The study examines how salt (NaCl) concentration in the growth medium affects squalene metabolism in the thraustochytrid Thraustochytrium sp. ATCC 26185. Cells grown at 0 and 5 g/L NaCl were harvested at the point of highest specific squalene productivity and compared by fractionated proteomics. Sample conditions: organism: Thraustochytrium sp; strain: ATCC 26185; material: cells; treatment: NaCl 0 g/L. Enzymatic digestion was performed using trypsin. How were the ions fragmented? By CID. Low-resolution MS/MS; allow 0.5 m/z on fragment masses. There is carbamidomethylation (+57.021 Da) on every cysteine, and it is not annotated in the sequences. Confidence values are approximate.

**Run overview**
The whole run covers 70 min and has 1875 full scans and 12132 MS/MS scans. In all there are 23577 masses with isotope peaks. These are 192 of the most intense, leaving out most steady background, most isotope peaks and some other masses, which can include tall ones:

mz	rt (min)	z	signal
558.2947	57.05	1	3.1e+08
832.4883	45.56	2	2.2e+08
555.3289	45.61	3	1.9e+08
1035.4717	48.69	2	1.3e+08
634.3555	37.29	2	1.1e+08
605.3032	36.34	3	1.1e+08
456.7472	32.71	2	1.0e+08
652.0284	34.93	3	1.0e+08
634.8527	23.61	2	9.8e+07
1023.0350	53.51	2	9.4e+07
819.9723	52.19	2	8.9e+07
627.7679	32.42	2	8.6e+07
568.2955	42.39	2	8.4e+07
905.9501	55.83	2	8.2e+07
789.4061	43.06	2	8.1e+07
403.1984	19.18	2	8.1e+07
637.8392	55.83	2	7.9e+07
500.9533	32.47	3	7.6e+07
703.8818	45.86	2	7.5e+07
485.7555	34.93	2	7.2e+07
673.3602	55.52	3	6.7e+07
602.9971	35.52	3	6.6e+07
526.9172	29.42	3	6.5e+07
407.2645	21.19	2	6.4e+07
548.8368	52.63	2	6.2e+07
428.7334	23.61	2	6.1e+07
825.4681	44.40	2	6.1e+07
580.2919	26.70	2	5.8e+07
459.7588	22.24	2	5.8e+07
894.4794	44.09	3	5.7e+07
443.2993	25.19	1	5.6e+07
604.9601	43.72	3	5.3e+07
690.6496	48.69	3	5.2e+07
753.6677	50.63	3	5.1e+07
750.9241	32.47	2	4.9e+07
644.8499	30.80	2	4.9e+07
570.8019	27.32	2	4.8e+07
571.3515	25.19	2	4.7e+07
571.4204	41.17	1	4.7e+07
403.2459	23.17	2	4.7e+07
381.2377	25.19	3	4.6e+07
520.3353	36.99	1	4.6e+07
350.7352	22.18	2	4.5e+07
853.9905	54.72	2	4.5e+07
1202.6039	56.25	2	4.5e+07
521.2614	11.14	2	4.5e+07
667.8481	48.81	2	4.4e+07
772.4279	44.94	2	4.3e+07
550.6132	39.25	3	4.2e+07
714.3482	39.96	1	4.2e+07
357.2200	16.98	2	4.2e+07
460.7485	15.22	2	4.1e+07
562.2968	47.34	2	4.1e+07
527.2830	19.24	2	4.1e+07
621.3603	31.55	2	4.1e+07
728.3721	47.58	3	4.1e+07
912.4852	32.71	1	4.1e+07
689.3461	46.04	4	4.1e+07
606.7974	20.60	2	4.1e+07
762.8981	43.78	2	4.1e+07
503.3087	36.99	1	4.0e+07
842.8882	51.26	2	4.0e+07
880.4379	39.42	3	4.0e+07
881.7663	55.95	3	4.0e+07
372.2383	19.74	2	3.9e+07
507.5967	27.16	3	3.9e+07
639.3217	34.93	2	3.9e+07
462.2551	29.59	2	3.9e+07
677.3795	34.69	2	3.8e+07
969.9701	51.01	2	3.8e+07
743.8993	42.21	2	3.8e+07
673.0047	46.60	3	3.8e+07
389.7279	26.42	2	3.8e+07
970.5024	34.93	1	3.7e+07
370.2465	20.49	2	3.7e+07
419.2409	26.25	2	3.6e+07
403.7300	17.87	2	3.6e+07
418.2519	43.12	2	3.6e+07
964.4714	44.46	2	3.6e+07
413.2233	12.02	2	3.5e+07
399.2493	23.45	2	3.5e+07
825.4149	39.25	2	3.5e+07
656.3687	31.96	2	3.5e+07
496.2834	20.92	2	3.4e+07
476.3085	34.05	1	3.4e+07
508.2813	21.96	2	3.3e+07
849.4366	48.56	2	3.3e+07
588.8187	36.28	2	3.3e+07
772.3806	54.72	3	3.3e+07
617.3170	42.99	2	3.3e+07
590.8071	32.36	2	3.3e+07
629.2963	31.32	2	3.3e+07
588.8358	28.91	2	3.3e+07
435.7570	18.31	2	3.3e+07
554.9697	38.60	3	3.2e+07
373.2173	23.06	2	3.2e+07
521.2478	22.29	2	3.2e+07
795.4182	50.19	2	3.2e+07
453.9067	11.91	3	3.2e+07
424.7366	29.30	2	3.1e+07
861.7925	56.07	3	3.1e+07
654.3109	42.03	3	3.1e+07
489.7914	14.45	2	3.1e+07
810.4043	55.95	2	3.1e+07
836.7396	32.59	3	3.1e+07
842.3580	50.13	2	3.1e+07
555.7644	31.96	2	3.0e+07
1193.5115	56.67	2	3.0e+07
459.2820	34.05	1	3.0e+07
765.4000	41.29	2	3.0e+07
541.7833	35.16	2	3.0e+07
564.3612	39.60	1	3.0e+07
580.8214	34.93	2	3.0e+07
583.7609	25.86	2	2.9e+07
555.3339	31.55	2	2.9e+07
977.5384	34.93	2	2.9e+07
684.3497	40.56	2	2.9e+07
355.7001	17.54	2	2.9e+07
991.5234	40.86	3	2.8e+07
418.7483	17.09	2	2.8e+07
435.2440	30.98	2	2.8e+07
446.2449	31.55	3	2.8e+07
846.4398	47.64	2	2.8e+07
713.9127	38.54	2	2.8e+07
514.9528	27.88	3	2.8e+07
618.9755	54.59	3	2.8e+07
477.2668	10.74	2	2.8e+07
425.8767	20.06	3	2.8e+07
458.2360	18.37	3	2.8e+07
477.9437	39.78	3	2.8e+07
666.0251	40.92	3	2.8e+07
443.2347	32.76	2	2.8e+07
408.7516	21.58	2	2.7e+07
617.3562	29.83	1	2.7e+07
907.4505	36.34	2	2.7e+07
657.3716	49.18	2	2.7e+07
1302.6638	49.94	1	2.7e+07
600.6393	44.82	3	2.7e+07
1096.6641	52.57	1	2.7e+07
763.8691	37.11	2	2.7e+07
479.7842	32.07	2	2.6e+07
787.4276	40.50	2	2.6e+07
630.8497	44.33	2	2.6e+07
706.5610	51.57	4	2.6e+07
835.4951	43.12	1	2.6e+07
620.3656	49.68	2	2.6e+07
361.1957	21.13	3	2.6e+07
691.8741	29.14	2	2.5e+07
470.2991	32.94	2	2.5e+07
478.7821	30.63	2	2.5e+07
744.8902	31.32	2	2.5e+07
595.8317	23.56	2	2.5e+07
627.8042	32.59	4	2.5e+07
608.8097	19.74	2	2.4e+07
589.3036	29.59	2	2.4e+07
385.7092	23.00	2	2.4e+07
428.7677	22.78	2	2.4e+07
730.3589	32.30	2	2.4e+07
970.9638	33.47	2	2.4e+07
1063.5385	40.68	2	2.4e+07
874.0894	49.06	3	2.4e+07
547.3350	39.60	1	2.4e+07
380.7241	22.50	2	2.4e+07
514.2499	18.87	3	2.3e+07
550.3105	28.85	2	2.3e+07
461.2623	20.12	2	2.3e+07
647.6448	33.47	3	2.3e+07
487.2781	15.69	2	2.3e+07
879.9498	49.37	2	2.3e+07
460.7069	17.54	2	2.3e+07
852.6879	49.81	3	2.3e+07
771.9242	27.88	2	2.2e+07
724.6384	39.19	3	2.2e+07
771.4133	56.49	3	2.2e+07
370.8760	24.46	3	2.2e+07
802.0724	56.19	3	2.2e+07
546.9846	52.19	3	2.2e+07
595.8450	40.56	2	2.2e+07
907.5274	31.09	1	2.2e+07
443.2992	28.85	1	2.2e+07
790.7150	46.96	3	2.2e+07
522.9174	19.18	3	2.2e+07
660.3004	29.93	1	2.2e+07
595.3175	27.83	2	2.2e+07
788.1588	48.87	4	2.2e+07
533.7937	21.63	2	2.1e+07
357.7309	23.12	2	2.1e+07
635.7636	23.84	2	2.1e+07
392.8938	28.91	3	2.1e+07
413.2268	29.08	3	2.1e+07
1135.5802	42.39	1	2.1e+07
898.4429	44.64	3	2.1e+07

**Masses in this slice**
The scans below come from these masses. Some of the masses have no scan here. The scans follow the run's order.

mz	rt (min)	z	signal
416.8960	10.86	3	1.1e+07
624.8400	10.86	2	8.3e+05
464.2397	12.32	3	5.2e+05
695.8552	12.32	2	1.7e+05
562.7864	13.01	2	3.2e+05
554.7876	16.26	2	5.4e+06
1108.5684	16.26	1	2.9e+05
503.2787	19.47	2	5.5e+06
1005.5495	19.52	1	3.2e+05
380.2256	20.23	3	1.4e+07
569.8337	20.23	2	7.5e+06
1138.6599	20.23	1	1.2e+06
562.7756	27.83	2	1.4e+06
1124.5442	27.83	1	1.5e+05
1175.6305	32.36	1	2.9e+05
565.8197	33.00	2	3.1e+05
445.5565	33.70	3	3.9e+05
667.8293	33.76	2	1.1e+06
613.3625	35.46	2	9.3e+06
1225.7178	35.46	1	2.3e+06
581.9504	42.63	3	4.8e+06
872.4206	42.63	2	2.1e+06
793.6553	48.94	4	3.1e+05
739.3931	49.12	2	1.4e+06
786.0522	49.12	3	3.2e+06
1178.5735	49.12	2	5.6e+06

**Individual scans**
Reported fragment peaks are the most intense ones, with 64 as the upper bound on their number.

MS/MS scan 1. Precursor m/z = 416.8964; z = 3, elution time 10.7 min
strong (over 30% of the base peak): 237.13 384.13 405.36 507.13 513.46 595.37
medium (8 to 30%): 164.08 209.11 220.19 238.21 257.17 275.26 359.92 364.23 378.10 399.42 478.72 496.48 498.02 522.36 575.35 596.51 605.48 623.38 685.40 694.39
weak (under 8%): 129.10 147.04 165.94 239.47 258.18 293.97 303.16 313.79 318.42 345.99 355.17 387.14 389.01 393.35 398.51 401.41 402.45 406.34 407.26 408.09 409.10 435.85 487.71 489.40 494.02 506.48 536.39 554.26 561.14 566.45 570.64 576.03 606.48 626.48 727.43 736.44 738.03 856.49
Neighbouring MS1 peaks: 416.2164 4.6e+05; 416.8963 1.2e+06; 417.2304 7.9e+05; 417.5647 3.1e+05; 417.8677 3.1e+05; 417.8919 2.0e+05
What each peak is: 275.26 (y(2)+ +QK) | 513.46 (y(4)+ +TH) | 626.48 (y(5)+ +L) | 313.79 (y(5)++) | 727.43 (y(6)+ +T) | 364.23 (y(6)++) | 856.49 (y(7)+ +E) | 507.13 (y(9)++ +GV) | 575.35 (y(10)++ +H) | 384.13 (y(10)+++) | 237.13 (b(2)+ +VH) | 393.35 (b(4)+ +GV) | 522.36 (b(5)+ +E) | 623.38 (b(6)+ +T) | 736.44 (b(7)+ +L) | 498.02 (y(9)-H2O++) | 220.19 (b(2)-NH3+) | 359.92 (b(7)-H2O++) | 257.17 (y(4)++ or y(2)-H2O+) | 478.72 (y(8)++ or b(9)-H2O++)
Peptide call: VHGVETLTHQK
Confidence in the match: 99%

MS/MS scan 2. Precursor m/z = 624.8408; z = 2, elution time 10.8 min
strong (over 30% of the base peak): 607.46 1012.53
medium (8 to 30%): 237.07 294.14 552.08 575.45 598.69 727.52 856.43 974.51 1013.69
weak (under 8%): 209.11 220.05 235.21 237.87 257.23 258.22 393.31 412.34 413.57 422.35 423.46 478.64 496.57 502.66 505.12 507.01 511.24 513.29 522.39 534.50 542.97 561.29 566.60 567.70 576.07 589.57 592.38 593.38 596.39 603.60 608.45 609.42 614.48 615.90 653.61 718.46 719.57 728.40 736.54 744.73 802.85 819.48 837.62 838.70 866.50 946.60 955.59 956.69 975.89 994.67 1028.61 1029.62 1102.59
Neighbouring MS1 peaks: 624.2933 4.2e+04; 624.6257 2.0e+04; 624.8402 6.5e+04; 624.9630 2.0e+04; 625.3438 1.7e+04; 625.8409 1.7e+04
Same neutral mass as scan 1, in a different charge state and at about the same time. Recurring here: that scan's b(2)+, b(4)+, b(5)+, b(7)+, y(4)+, y(6)+, y(7)+ and y(10)++.
What each peak is: 412.34 (y(3)+ +HQK) | 513.29 (y(4)+ +T) | 727.52 (y(6)+ +TL) | 856.43 (y(7)+ +E) | 955.59 (y(8)+ +V) | 1012.53 (y(9)+ +G) | 575.45 (y(10)++ +H) | 237.07 (b(2)+ +VH) | 294.14 (b(3)+ +G) | 393.31 (b(4)+ +V) | 522.39 (b(5)+ +E) | 736.54 (b(7)+ +TL) | 974.51 (b(9)+ +TH) | 1102.59 (b(10)+ +Q) | 552.08 (b(10)++) | 257.23 (y(2)-H2O+) | 258.22 (y(2)-NH3+) | 609.42 (y(5)-NH3+) | 718.46 (b(7)-H2O+) | 819.48 (b(8)-H2O+) | 209.11 (a(2)+) | 615.90 (prec-H2O++) | 728.40 (y(6)+ isotope) | 956.69 (y(8)+ isotope) | 1013.69 (y(9)+ isotope)
Peptide call: VHGVETLTHQK
Confidence in the match: 99%

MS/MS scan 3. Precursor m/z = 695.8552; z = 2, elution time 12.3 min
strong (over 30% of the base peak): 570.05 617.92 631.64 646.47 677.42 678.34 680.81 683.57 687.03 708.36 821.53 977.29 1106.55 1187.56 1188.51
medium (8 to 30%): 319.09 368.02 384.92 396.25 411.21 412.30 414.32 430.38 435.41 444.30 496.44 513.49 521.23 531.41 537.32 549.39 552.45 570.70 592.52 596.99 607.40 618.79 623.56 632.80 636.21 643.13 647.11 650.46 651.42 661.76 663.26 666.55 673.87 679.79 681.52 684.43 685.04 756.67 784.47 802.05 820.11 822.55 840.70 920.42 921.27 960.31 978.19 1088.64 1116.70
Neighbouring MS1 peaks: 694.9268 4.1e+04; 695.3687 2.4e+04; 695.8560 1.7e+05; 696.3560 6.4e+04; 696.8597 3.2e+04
What each peak is: 319.09 (y(3)+ +DGK) | 607.40 (y(5)+ +CQ) | 708.36 (y(6)+ +T) | 821.53 (y(7)+ +I) | 920.42 (y(8)+ +V) | 977.29 (y(9)+ +G) | 1106.55 (y(10)+ +E) | 617.92 (y(11)++ +K) | 646.47 (y(12)++ +G) | 414.32 (b(4)+) | 683.57 (b(7)+ +GVI) | 784.47 (b(8)+ +T) | 1187.56 (b(11)+ +CQD) | 396.25 (b(4)-H2O+) | 552.45 (b(6)-H2O+) | 687.03 (prec-H2O++) | 822.55 (y(7)+ isotope) | 921.27 (y(8)+ isotope) | 978.19 (y(9)+ isotope) | 1188.51 (b(11)+ isotope)
Peptide call: VGKEGVITCQDGK
Confidence in the match: 99%

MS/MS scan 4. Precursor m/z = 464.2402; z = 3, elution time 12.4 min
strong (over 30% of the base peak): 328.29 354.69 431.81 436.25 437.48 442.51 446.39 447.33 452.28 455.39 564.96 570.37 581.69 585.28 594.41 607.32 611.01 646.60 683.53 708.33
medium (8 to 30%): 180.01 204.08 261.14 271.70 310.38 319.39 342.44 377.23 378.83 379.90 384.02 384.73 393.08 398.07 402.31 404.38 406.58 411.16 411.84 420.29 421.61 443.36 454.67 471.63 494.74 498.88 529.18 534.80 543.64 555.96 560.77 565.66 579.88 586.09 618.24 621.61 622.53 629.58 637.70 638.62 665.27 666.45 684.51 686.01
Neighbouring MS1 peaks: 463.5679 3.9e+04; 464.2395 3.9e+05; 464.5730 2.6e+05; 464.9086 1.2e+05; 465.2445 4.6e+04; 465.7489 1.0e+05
Same neutral mass as scan 3, at another charge and at about the same time. Shared peaks include that scan's b(7)+, y(5)+, y(6)+ and y(12)++.
What each peak is: 607.32 (y(5)+) | 708.33 (y(6)+ +T) | 354.69 (y(6)++) | 411.16 (y(7)++ +I) | 646.60 (y(12)++) | 570.37 (b(6)+) | 683.53 (b(7)+ +I) | 342.44 (b(7)++) | 393.08 (b(8)++ +T) | 594.41 (b(11)++ +CQD) | 684.51 (b(7)+ isotope)
Peptide call: VGKEGVITCQDGK
Confidence in the match: 99%

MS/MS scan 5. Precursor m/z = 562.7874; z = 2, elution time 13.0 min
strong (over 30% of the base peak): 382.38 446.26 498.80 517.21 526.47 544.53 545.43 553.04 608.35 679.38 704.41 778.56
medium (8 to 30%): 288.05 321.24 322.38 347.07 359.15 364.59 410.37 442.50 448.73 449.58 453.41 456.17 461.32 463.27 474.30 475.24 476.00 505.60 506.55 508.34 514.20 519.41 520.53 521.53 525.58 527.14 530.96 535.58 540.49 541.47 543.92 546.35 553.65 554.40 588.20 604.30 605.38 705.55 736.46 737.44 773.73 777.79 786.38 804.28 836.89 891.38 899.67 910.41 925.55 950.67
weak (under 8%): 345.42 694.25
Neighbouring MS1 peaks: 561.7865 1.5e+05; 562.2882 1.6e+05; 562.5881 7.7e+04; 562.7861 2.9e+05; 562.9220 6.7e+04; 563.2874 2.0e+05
What each peak is: 321.24 (y(3)+ +SSK) | 608.35 (y(6)+ +STV) | 679.38 (y(7)+ +A) | 778.56 (y(8)+ +V) | 925.55 (y(9)+ +M[Oxidation]) | 463.27 (y(9)++) | 498.80 (y(10)++ +A) | 347.07 (b(4)+) | 446.26 (b(5)+ +V) | 517.21 (b(6)+ +A) | 604.30 (b(7)+ +S) | 891.38 (b(10)+ +TVS) | 786.38 (b(9)-H2O+)
Peptide call: GAAM[Oxidation]VASTVSSK
Confidence in the match: 99%

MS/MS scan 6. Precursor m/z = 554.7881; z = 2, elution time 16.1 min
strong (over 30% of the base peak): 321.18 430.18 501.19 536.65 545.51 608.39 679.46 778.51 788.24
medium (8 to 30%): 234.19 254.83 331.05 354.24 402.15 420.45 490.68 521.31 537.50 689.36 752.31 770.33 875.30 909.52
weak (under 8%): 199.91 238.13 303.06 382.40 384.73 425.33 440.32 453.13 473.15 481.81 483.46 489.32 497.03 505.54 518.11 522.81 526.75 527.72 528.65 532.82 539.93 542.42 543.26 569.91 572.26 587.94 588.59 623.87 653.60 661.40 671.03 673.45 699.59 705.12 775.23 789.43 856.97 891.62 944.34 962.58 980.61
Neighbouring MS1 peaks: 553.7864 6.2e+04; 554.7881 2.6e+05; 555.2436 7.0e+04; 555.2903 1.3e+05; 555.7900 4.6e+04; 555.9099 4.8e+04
Relative to scan 5, the neutral mass is about 16.00 Da lighter. The peaks in common include scan 5's y(3)+, y(6)+, y(7)+ and y(8)+. Moved by the same mass: scan 5's b(4)+ to 331.05, b(5)+ to 430.18, b(6)+ to 501.19, b(10)+ to 875.30, y(9)+ to 909.52.
What each peak is: 234.19 (y(2)+ +SK) | 321.18 (y(3)+ +S) | 420.45 (y(4)+ +V) | 521.31 (y(5)+ +T) | 608.39 (y(6)+ +S) | 679.46 (y(7)+ +A) | 778.51 (y(8)+ +V) | 909.52 (y(9)+ +M) | 980.61 (y(10)+ +A) | 490.68 (y(10)++) | 331.05 (b(4)+) | 430.18 (b(5)+ +V) | 501.19 (b(6)+ +A) | 689.36 (b(8)+ +ST) | 788.24 (b(9)+ +V) | 875.30 (b(10)+ +S) | 891.62 (y(9)-H2O+) | 770.33 (b(9)-H2O+) | 402.15 (a(5)+ or y(4)-H2O+) | 545.51 (prec-H2O++) | 789.43 (b(9)+ isotope)
Peptide call: GAAMVASTVSSK
Confidence in the match: 99%

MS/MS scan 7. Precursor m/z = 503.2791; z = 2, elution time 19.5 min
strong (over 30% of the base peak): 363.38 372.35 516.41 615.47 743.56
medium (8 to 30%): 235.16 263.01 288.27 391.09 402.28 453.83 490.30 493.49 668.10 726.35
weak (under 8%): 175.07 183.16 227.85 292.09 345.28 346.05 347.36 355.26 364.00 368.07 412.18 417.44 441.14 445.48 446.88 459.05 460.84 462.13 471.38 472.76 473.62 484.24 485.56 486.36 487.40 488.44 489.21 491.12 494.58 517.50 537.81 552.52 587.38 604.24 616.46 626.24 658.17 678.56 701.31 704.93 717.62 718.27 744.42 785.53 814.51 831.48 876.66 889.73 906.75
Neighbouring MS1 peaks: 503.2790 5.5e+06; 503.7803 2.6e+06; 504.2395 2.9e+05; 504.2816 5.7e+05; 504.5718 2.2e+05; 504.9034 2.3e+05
What each peak is: 175.07 (y(1)+ +R) | 288.27 (y(2)+ +I) | 402.28 (y(3)+ +N) | 516.41 (y(4)+ +N) | 615.47 (y(5)+ +V) | 743.56 (y(6)+ +Q) | 372.35 (y(6)++) | 453.83 (y(7)++ +Y) | 263.01 (b(2)+ +VY) | 391.09 (b(3)+ +Q) | 490.30 (b(4)+ +V) | 604.24 (b(5)+ +N) | 718.27 (b(6)+ +N) | 831.48 (b(7)+ +I) | 726.35 (y(6)-NH3+) | 587.38 (b(5)-NH3+) | 701.31 (b(6)-NH3+) | 814.51 (b(7)-NH3+) | 235.16 (a(2)+) | 363.38 (a(3)+) | 491.12 (b(4)+ isotope) | 517.50 (y(4)+ isotope) | 616.46 (y(5)+ isotope) | 744.42 (y(6)+ isotope)
Peptide call: VYQVNNIR
Confidence in the match: 99%

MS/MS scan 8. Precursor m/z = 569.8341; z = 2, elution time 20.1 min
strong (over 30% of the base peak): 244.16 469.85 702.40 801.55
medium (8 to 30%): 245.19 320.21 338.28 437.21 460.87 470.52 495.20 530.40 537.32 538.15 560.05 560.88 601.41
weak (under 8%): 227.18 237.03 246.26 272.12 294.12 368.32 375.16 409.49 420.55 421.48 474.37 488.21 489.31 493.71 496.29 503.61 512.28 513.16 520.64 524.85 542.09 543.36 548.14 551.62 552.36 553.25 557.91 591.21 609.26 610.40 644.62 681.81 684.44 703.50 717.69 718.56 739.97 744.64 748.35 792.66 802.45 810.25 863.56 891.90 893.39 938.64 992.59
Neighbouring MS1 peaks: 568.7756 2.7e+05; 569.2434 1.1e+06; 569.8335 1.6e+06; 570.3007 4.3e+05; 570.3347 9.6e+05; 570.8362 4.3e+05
What each peak is: 530.40 (y(5)+) | 601.41 (y(6)+ +A) | 702.40 (y(7)+ +T) | 801.55 (y(8)+ +V) | 938.64 (y(9)+ +H) | 469.85 (y(9)++) | 338.28 (b(3)+ +SIH) | 437.21 (b(4)+ +V) | 609.26 (b(6)+ +TA) | 893.39 (b(9)+ +GNL) | 992.59 (b(10)+ +V) | 684.44 (y(7)-H2O+) | 460.87 (y(9)-H2O++) | 320.21 (b(3)-H2O+) | 560.88 (prec-H2O++) | 703.50 (y(7)+ isotope) | 802.45 (y(8)+ isotope)
Peptide call: SIHVTAGNLVK
Confidence in the match: 99%

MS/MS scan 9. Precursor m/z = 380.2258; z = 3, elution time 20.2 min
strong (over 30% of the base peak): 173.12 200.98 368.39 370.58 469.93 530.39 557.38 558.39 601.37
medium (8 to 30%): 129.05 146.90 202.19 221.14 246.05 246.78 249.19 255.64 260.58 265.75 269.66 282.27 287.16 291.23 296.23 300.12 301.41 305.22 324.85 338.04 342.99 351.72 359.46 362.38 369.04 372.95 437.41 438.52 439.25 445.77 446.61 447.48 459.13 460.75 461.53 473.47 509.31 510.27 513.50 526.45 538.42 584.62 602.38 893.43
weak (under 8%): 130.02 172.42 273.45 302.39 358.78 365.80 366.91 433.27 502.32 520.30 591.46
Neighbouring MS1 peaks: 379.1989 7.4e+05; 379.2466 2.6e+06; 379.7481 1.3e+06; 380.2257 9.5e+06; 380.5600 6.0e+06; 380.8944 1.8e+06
The same neutral mass as scan 8, at another charge and at about the same time. The peaks in common include that scan's b(3)+, b(4)+, b(9)+, y(5)+, y(6)+ and y(9)++.
What each peak is: 246.05 (y(2)+ +VK) | 359.46 (y(3)+ +L) | 473.47 (y(4)+ +N) | 530.39 (y(5)+ +G) | 265.75 (y(5)++) | 601.37 (y(6)+ +A) | 301.41 (y(6)++) | 351.72 (y(7)++ +T) | 469.93 (y(9)++ +HV) | 526.45 (y(10)++ +I) | 200.98 (b(2)+ +SI) | 338.04 (b(3)+ +H) | 437.41 (b(4)+ +V) | 538.42 (b(5)+ +T) | 269.66 (b(5)++) | 305.22 (b(6)++ +A) | 893.43 (b(9)+ +GNL) | 129.05 (y(1)-H2O+) | 520.30 (b(5)-H2O+) | 591.46 (b(6)-H2O+) | 324.85 (b(7)-H2O++) | 173.12 (a(2)+) | 602.38 (y(6)+ isotope)
Peptide call: SIHVTAGNLVK
Confidence in the match: 99%

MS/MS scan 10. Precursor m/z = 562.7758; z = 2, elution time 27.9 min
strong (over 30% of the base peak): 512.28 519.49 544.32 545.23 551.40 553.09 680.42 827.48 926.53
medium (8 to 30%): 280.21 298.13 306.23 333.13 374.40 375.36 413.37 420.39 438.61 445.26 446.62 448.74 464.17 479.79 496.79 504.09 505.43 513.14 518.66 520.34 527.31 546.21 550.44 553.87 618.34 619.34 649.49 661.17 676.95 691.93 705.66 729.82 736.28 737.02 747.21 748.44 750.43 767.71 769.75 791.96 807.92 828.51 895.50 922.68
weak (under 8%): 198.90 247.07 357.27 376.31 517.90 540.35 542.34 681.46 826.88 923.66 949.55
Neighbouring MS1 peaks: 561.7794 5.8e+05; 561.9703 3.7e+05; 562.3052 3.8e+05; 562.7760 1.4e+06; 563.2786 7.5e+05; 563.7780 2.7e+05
What each peak is: 333.13 (y(3)+ +SAR) | 420.39 (y(4)+ +S) | 551.40 (y(5)+ +M) | 680.42 (y(6)+ +E) | 827.48 (y(7)+ +F) | 926.53 (y(8)+ +V) | 512.28 (y(9)++ +P) | 298.13 (b(3)+ +TPV) | 445.26 (b(4)+ +F) | 280.21 (b(3)-H2O+) | 681.46 (y(6)+ isotope) | 828.51 (y(7)+ isotope)
Peptide call: TPVFEMSSAR
Confidence in the match: 99%

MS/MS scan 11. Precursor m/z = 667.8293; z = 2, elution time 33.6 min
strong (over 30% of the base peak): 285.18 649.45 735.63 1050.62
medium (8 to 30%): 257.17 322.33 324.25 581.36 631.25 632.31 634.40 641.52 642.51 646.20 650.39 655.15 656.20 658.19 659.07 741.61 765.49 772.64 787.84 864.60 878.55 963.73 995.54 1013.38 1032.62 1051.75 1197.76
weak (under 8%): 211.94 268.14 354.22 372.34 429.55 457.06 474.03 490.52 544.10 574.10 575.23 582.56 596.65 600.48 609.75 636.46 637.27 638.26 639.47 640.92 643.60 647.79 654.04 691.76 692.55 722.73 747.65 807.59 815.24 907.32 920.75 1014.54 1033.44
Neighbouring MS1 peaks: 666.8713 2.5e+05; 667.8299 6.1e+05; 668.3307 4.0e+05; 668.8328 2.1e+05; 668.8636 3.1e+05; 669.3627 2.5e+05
What each peak is: 322.33 (y(2)+ +FR) | 735.63 (y(6)+) | 864.60 (y(7)+ +E) | 963.73 (y(8)+ +V) | 1050.62 (y(9)+ +S) | 1197.76 (y(10)+ +F) | 285.18 (b(2)+ +HF) | 372.34 (b(3)+ +S) | 600.48 (b(5)+ +VE) | 1013.38 (b(9)+) | 1032.62 (y(9)-H2O+) | 354.22 (b(3)-H2O+) | 639.47 (b(6)-H2O+) | 995.54 (b(9)-H2O+) | 257.17 (a(2)+) | 1014.54 (b(9)+ isotope) | 1033.44 (y(9)-H2O+ isotope) | 1051.75 (y(9)+ isotope)
Peptide call: HFSVEGNLEFR
Confidence in the match: 90%

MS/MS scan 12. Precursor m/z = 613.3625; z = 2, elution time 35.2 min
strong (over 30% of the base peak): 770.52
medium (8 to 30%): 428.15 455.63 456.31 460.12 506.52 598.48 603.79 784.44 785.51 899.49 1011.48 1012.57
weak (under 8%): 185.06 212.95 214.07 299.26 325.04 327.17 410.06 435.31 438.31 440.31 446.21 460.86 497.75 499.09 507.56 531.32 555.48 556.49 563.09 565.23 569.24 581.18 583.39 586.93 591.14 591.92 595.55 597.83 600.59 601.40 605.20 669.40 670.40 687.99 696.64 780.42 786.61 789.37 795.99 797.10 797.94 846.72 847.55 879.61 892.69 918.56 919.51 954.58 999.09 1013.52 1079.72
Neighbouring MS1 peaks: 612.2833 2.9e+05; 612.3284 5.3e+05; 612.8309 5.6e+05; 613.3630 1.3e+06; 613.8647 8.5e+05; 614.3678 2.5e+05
What each peak is: 446.21 (y(4)+) | 770.52 (y(8)+) | 899.49 (y(9)+ +E) | 1012.57 (y(10)+ +L) | 214.07 (b(3)+ +GGV) | 327.17 (b(4)+ +L) | 456.31 (b(5)+ +E) | 780.42 (b(9)+) | 879.61 (b(10)+ +V) | 1079.72 (b(12)+ +SI) | 438.31 (b(5)-H2O+) | 299.26 (a(4)+) | 428.15 (a(5)+) | 1013.52 (y(10)+ isotope)
Peptide call: GGVLEPAGVVSIK
Confidence in the match: 99%

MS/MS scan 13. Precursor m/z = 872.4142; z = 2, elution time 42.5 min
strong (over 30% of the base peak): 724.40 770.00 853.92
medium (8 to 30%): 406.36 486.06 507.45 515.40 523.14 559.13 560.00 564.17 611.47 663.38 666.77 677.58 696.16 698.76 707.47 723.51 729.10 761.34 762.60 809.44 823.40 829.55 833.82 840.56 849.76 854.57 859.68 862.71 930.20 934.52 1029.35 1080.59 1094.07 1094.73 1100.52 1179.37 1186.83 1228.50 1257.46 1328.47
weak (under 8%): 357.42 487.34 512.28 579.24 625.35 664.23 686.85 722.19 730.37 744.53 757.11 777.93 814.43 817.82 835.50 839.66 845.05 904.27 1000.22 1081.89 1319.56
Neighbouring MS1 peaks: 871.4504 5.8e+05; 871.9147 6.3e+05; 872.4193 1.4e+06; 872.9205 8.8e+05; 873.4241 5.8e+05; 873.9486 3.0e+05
What each peak is: 406.36 (y(4)+) | 507.45 (y(5)+ +T) | 564.17 (y(6)+ +G) | 663.38 (y(7)+ +V) | 762.60 (y(8)+ +V) | 934.52 (y(10)+ +GD) | 1094.73 (y(11)+ +C) | 1257.46 (y(12)+ +Y) | 1328.47 (y(13)+ +A) | 770.00 (y(15)++ +PL) | 809.44 (b(7)+) | 1080.59 (b(10)+ +GDV) | 744.53 (y(8)-H2O+) | 1319.56 (b(13)-H2O+) | 664.23 (y(7)+ isotope)
Peptide call: GFPLAYCGDVVGTGSSR via the M+1 peak
Confidence in the match: 99%

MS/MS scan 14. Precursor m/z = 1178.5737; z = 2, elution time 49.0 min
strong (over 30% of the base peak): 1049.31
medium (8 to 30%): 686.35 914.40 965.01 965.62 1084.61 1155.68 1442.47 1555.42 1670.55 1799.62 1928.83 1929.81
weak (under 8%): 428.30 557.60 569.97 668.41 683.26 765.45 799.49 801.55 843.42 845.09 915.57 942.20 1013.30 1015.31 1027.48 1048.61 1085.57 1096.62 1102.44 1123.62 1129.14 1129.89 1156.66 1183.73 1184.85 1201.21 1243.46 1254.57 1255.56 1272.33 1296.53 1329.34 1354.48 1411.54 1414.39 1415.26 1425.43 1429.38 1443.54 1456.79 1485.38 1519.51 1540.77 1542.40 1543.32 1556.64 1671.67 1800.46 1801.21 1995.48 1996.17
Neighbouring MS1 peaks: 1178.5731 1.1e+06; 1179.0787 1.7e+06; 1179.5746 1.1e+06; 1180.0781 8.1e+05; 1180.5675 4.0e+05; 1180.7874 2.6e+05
What each peak is: 686.35 (y(6)+) | 914.40 (y(8)+ +ID) | 1027.48 (y(9)+ +L) | 1084.61 (y(10)+ +G) | 1155.68 (y(11)+ +A) | 1254.57 (y(12)+ +V) | 1928.83 (y(18)+) | 965.01 (y(18)++) | 1049.31 (y(20)++ +PA) | 1129.14 (y(21)++ +C) | 428.30 (b(4)+) | 942.20 (b(9)+) | 1102.44 (b(10)+ +C) | 1272.33 (b(12)+ +VA) | 1329.34 (b(13)+ +G) | 1442.47 (b(14)+ +L) | 1555.42 (b(15)+ +I) | 1670.55 (b(16)+ +D) | 1799.62 (b(17)+ +E) | 668.41 (y(6)-H2O+) | 1425.43 (b(14)-NH3+) | 915.57 (y(8)+ isotope) | 1085.57 (y(10)+ isotope) | 1156.66 (y(11)+ isotope) | 1255.56 (y(12)+ isotope) | 1443.54 (b(14)+ isotope) | 1800.46 (b(17)+ isotope) | 1929.81 (y(18)+ isotope)
Peptide call: VCPAPCEGACVAGLIDEPVTIK
Confidence in the match: 99%

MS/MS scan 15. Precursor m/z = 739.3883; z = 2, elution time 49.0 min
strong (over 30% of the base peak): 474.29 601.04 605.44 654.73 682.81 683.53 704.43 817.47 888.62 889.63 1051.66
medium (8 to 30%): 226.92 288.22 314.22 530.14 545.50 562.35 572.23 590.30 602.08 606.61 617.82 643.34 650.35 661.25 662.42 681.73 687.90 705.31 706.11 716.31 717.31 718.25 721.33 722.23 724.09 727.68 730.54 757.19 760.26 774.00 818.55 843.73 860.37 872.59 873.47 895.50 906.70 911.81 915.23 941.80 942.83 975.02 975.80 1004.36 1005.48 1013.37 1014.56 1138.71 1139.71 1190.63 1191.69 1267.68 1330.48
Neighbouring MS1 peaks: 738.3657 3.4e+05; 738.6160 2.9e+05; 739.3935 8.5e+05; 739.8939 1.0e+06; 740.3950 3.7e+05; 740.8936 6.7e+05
What each peak is: 288.22 (y(2)+ +IR) | 474.29 (y(4)+ +GE) | 605.44 (y(5)+ +M) | 704.43 (y(6)+ +V) | 817.47 (y(7)+ +I) | 888.62 (y(8)+ +A) | 1051.66 (y(9)+ +Y) | 1138.71 (y(10)+ +S) | 1267.68 (y(11)+ +E) | 682.81 (y(12)++ +P) | 590.30 (b(5)+) | 661.25 (b(6)+ +A) | 873.47 (b(8)+ +IV) | 1190.63 (b(11)+ +MGE) | 572.23 (b(5)-H2O+) | 643.34 (b(6)-H2O+) | 562.35 (a(5)+) | 730.54 (prec-H2O++) | 606.61 (y(5)+ isotope) | 662.42 (b(6)+ isotope) | 705.31 (y(6)+ isotope) | 818.55 (y(7)+ isotope) | 889.63 (y(8)+ isotope) | 1139.71 (y(10)+ isotope) | 1191.69 (b(11)+ isotope)
Peptide call: LPESYAIVMGEIR
Confidence in the match: 99%

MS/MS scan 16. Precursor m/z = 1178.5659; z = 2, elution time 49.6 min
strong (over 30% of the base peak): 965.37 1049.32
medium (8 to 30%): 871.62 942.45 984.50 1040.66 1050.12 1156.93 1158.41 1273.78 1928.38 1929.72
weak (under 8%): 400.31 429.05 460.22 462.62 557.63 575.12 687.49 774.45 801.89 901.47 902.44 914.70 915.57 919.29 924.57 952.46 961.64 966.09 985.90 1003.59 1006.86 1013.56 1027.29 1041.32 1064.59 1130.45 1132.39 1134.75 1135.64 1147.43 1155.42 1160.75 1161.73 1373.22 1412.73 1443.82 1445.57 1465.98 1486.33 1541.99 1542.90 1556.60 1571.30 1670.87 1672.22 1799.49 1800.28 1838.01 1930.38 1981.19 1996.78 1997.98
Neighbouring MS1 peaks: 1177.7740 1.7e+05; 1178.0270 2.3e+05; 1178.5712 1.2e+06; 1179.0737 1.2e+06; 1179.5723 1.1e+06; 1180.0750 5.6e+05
Same precursor as scan 14. The peaks in common include that scan's b(9)+, b(16)+, y(8)+, y(18)++ and y(20)++.
What each peak is: 557.63 (y(5)+) | 914.70 (y(8)+ +IDE) | 1672.22 (y(16)+) | 965.37 (y(18)++ +PC) | 1049.32 (y(20)++ +PA) | 871.62 (b(8)+) | 942.45 (b(9)+ +A) | 1670.87 (b(16)+) | 924.57 (b(9)-H2O+) | 400.31 (a(4)+)
Peptide call: VCPAPCEGACVAGLIDEPVTIK
Confidence in the match: 99%

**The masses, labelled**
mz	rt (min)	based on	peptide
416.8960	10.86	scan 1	VHGVETLTHQK
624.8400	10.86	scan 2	VHGVETLTHQK
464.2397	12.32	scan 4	VGKEGVITCQDGK
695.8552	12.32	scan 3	VGKEGVITCQDGK
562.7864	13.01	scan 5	GAAM[Oxidation]VASTVSSK
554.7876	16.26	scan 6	GAAMVASTVSSK
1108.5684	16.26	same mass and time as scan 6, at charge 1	GAAMVASTVSSK
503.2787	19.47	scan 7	VYQVNNIR
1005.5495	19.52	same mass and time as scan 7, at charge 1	VYQVNNIR
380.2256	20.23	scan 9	SIHVTAGNLVK
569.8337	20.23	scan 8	SIHVTAGNLVK
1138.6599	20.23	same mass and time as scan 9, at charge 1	SIHVTAGNLVK
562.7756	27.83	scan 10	TPVFEMSSAR
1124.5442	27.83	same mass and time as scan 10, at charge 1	TPVFEMSSAR
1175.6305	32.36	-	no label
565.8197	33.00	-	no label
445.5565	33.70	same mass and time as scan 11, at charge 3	HFSVEGNLEFR
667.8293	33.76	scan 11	HFSVEGNLEFR
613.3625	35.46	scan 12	GGVLEPAGVVSIK
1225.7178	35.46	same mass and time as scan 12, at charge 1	GGVLEPAGVVSIK
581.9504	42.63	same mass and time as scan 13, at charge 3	GFPLAYCGDVVGTGSSR via the M+1 peak
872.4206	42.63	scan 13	GFPLAYCGDVVGTGSSR via the M+1 peak
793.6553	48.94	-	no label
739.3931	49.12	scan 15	LPESYAIVMGEIR
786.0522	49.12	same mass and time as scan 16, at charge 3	VCPAPCEGACVAGLIDEPVTIK
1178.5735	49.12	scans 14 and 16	VCPAPCEGACVAGLIDEPVTIK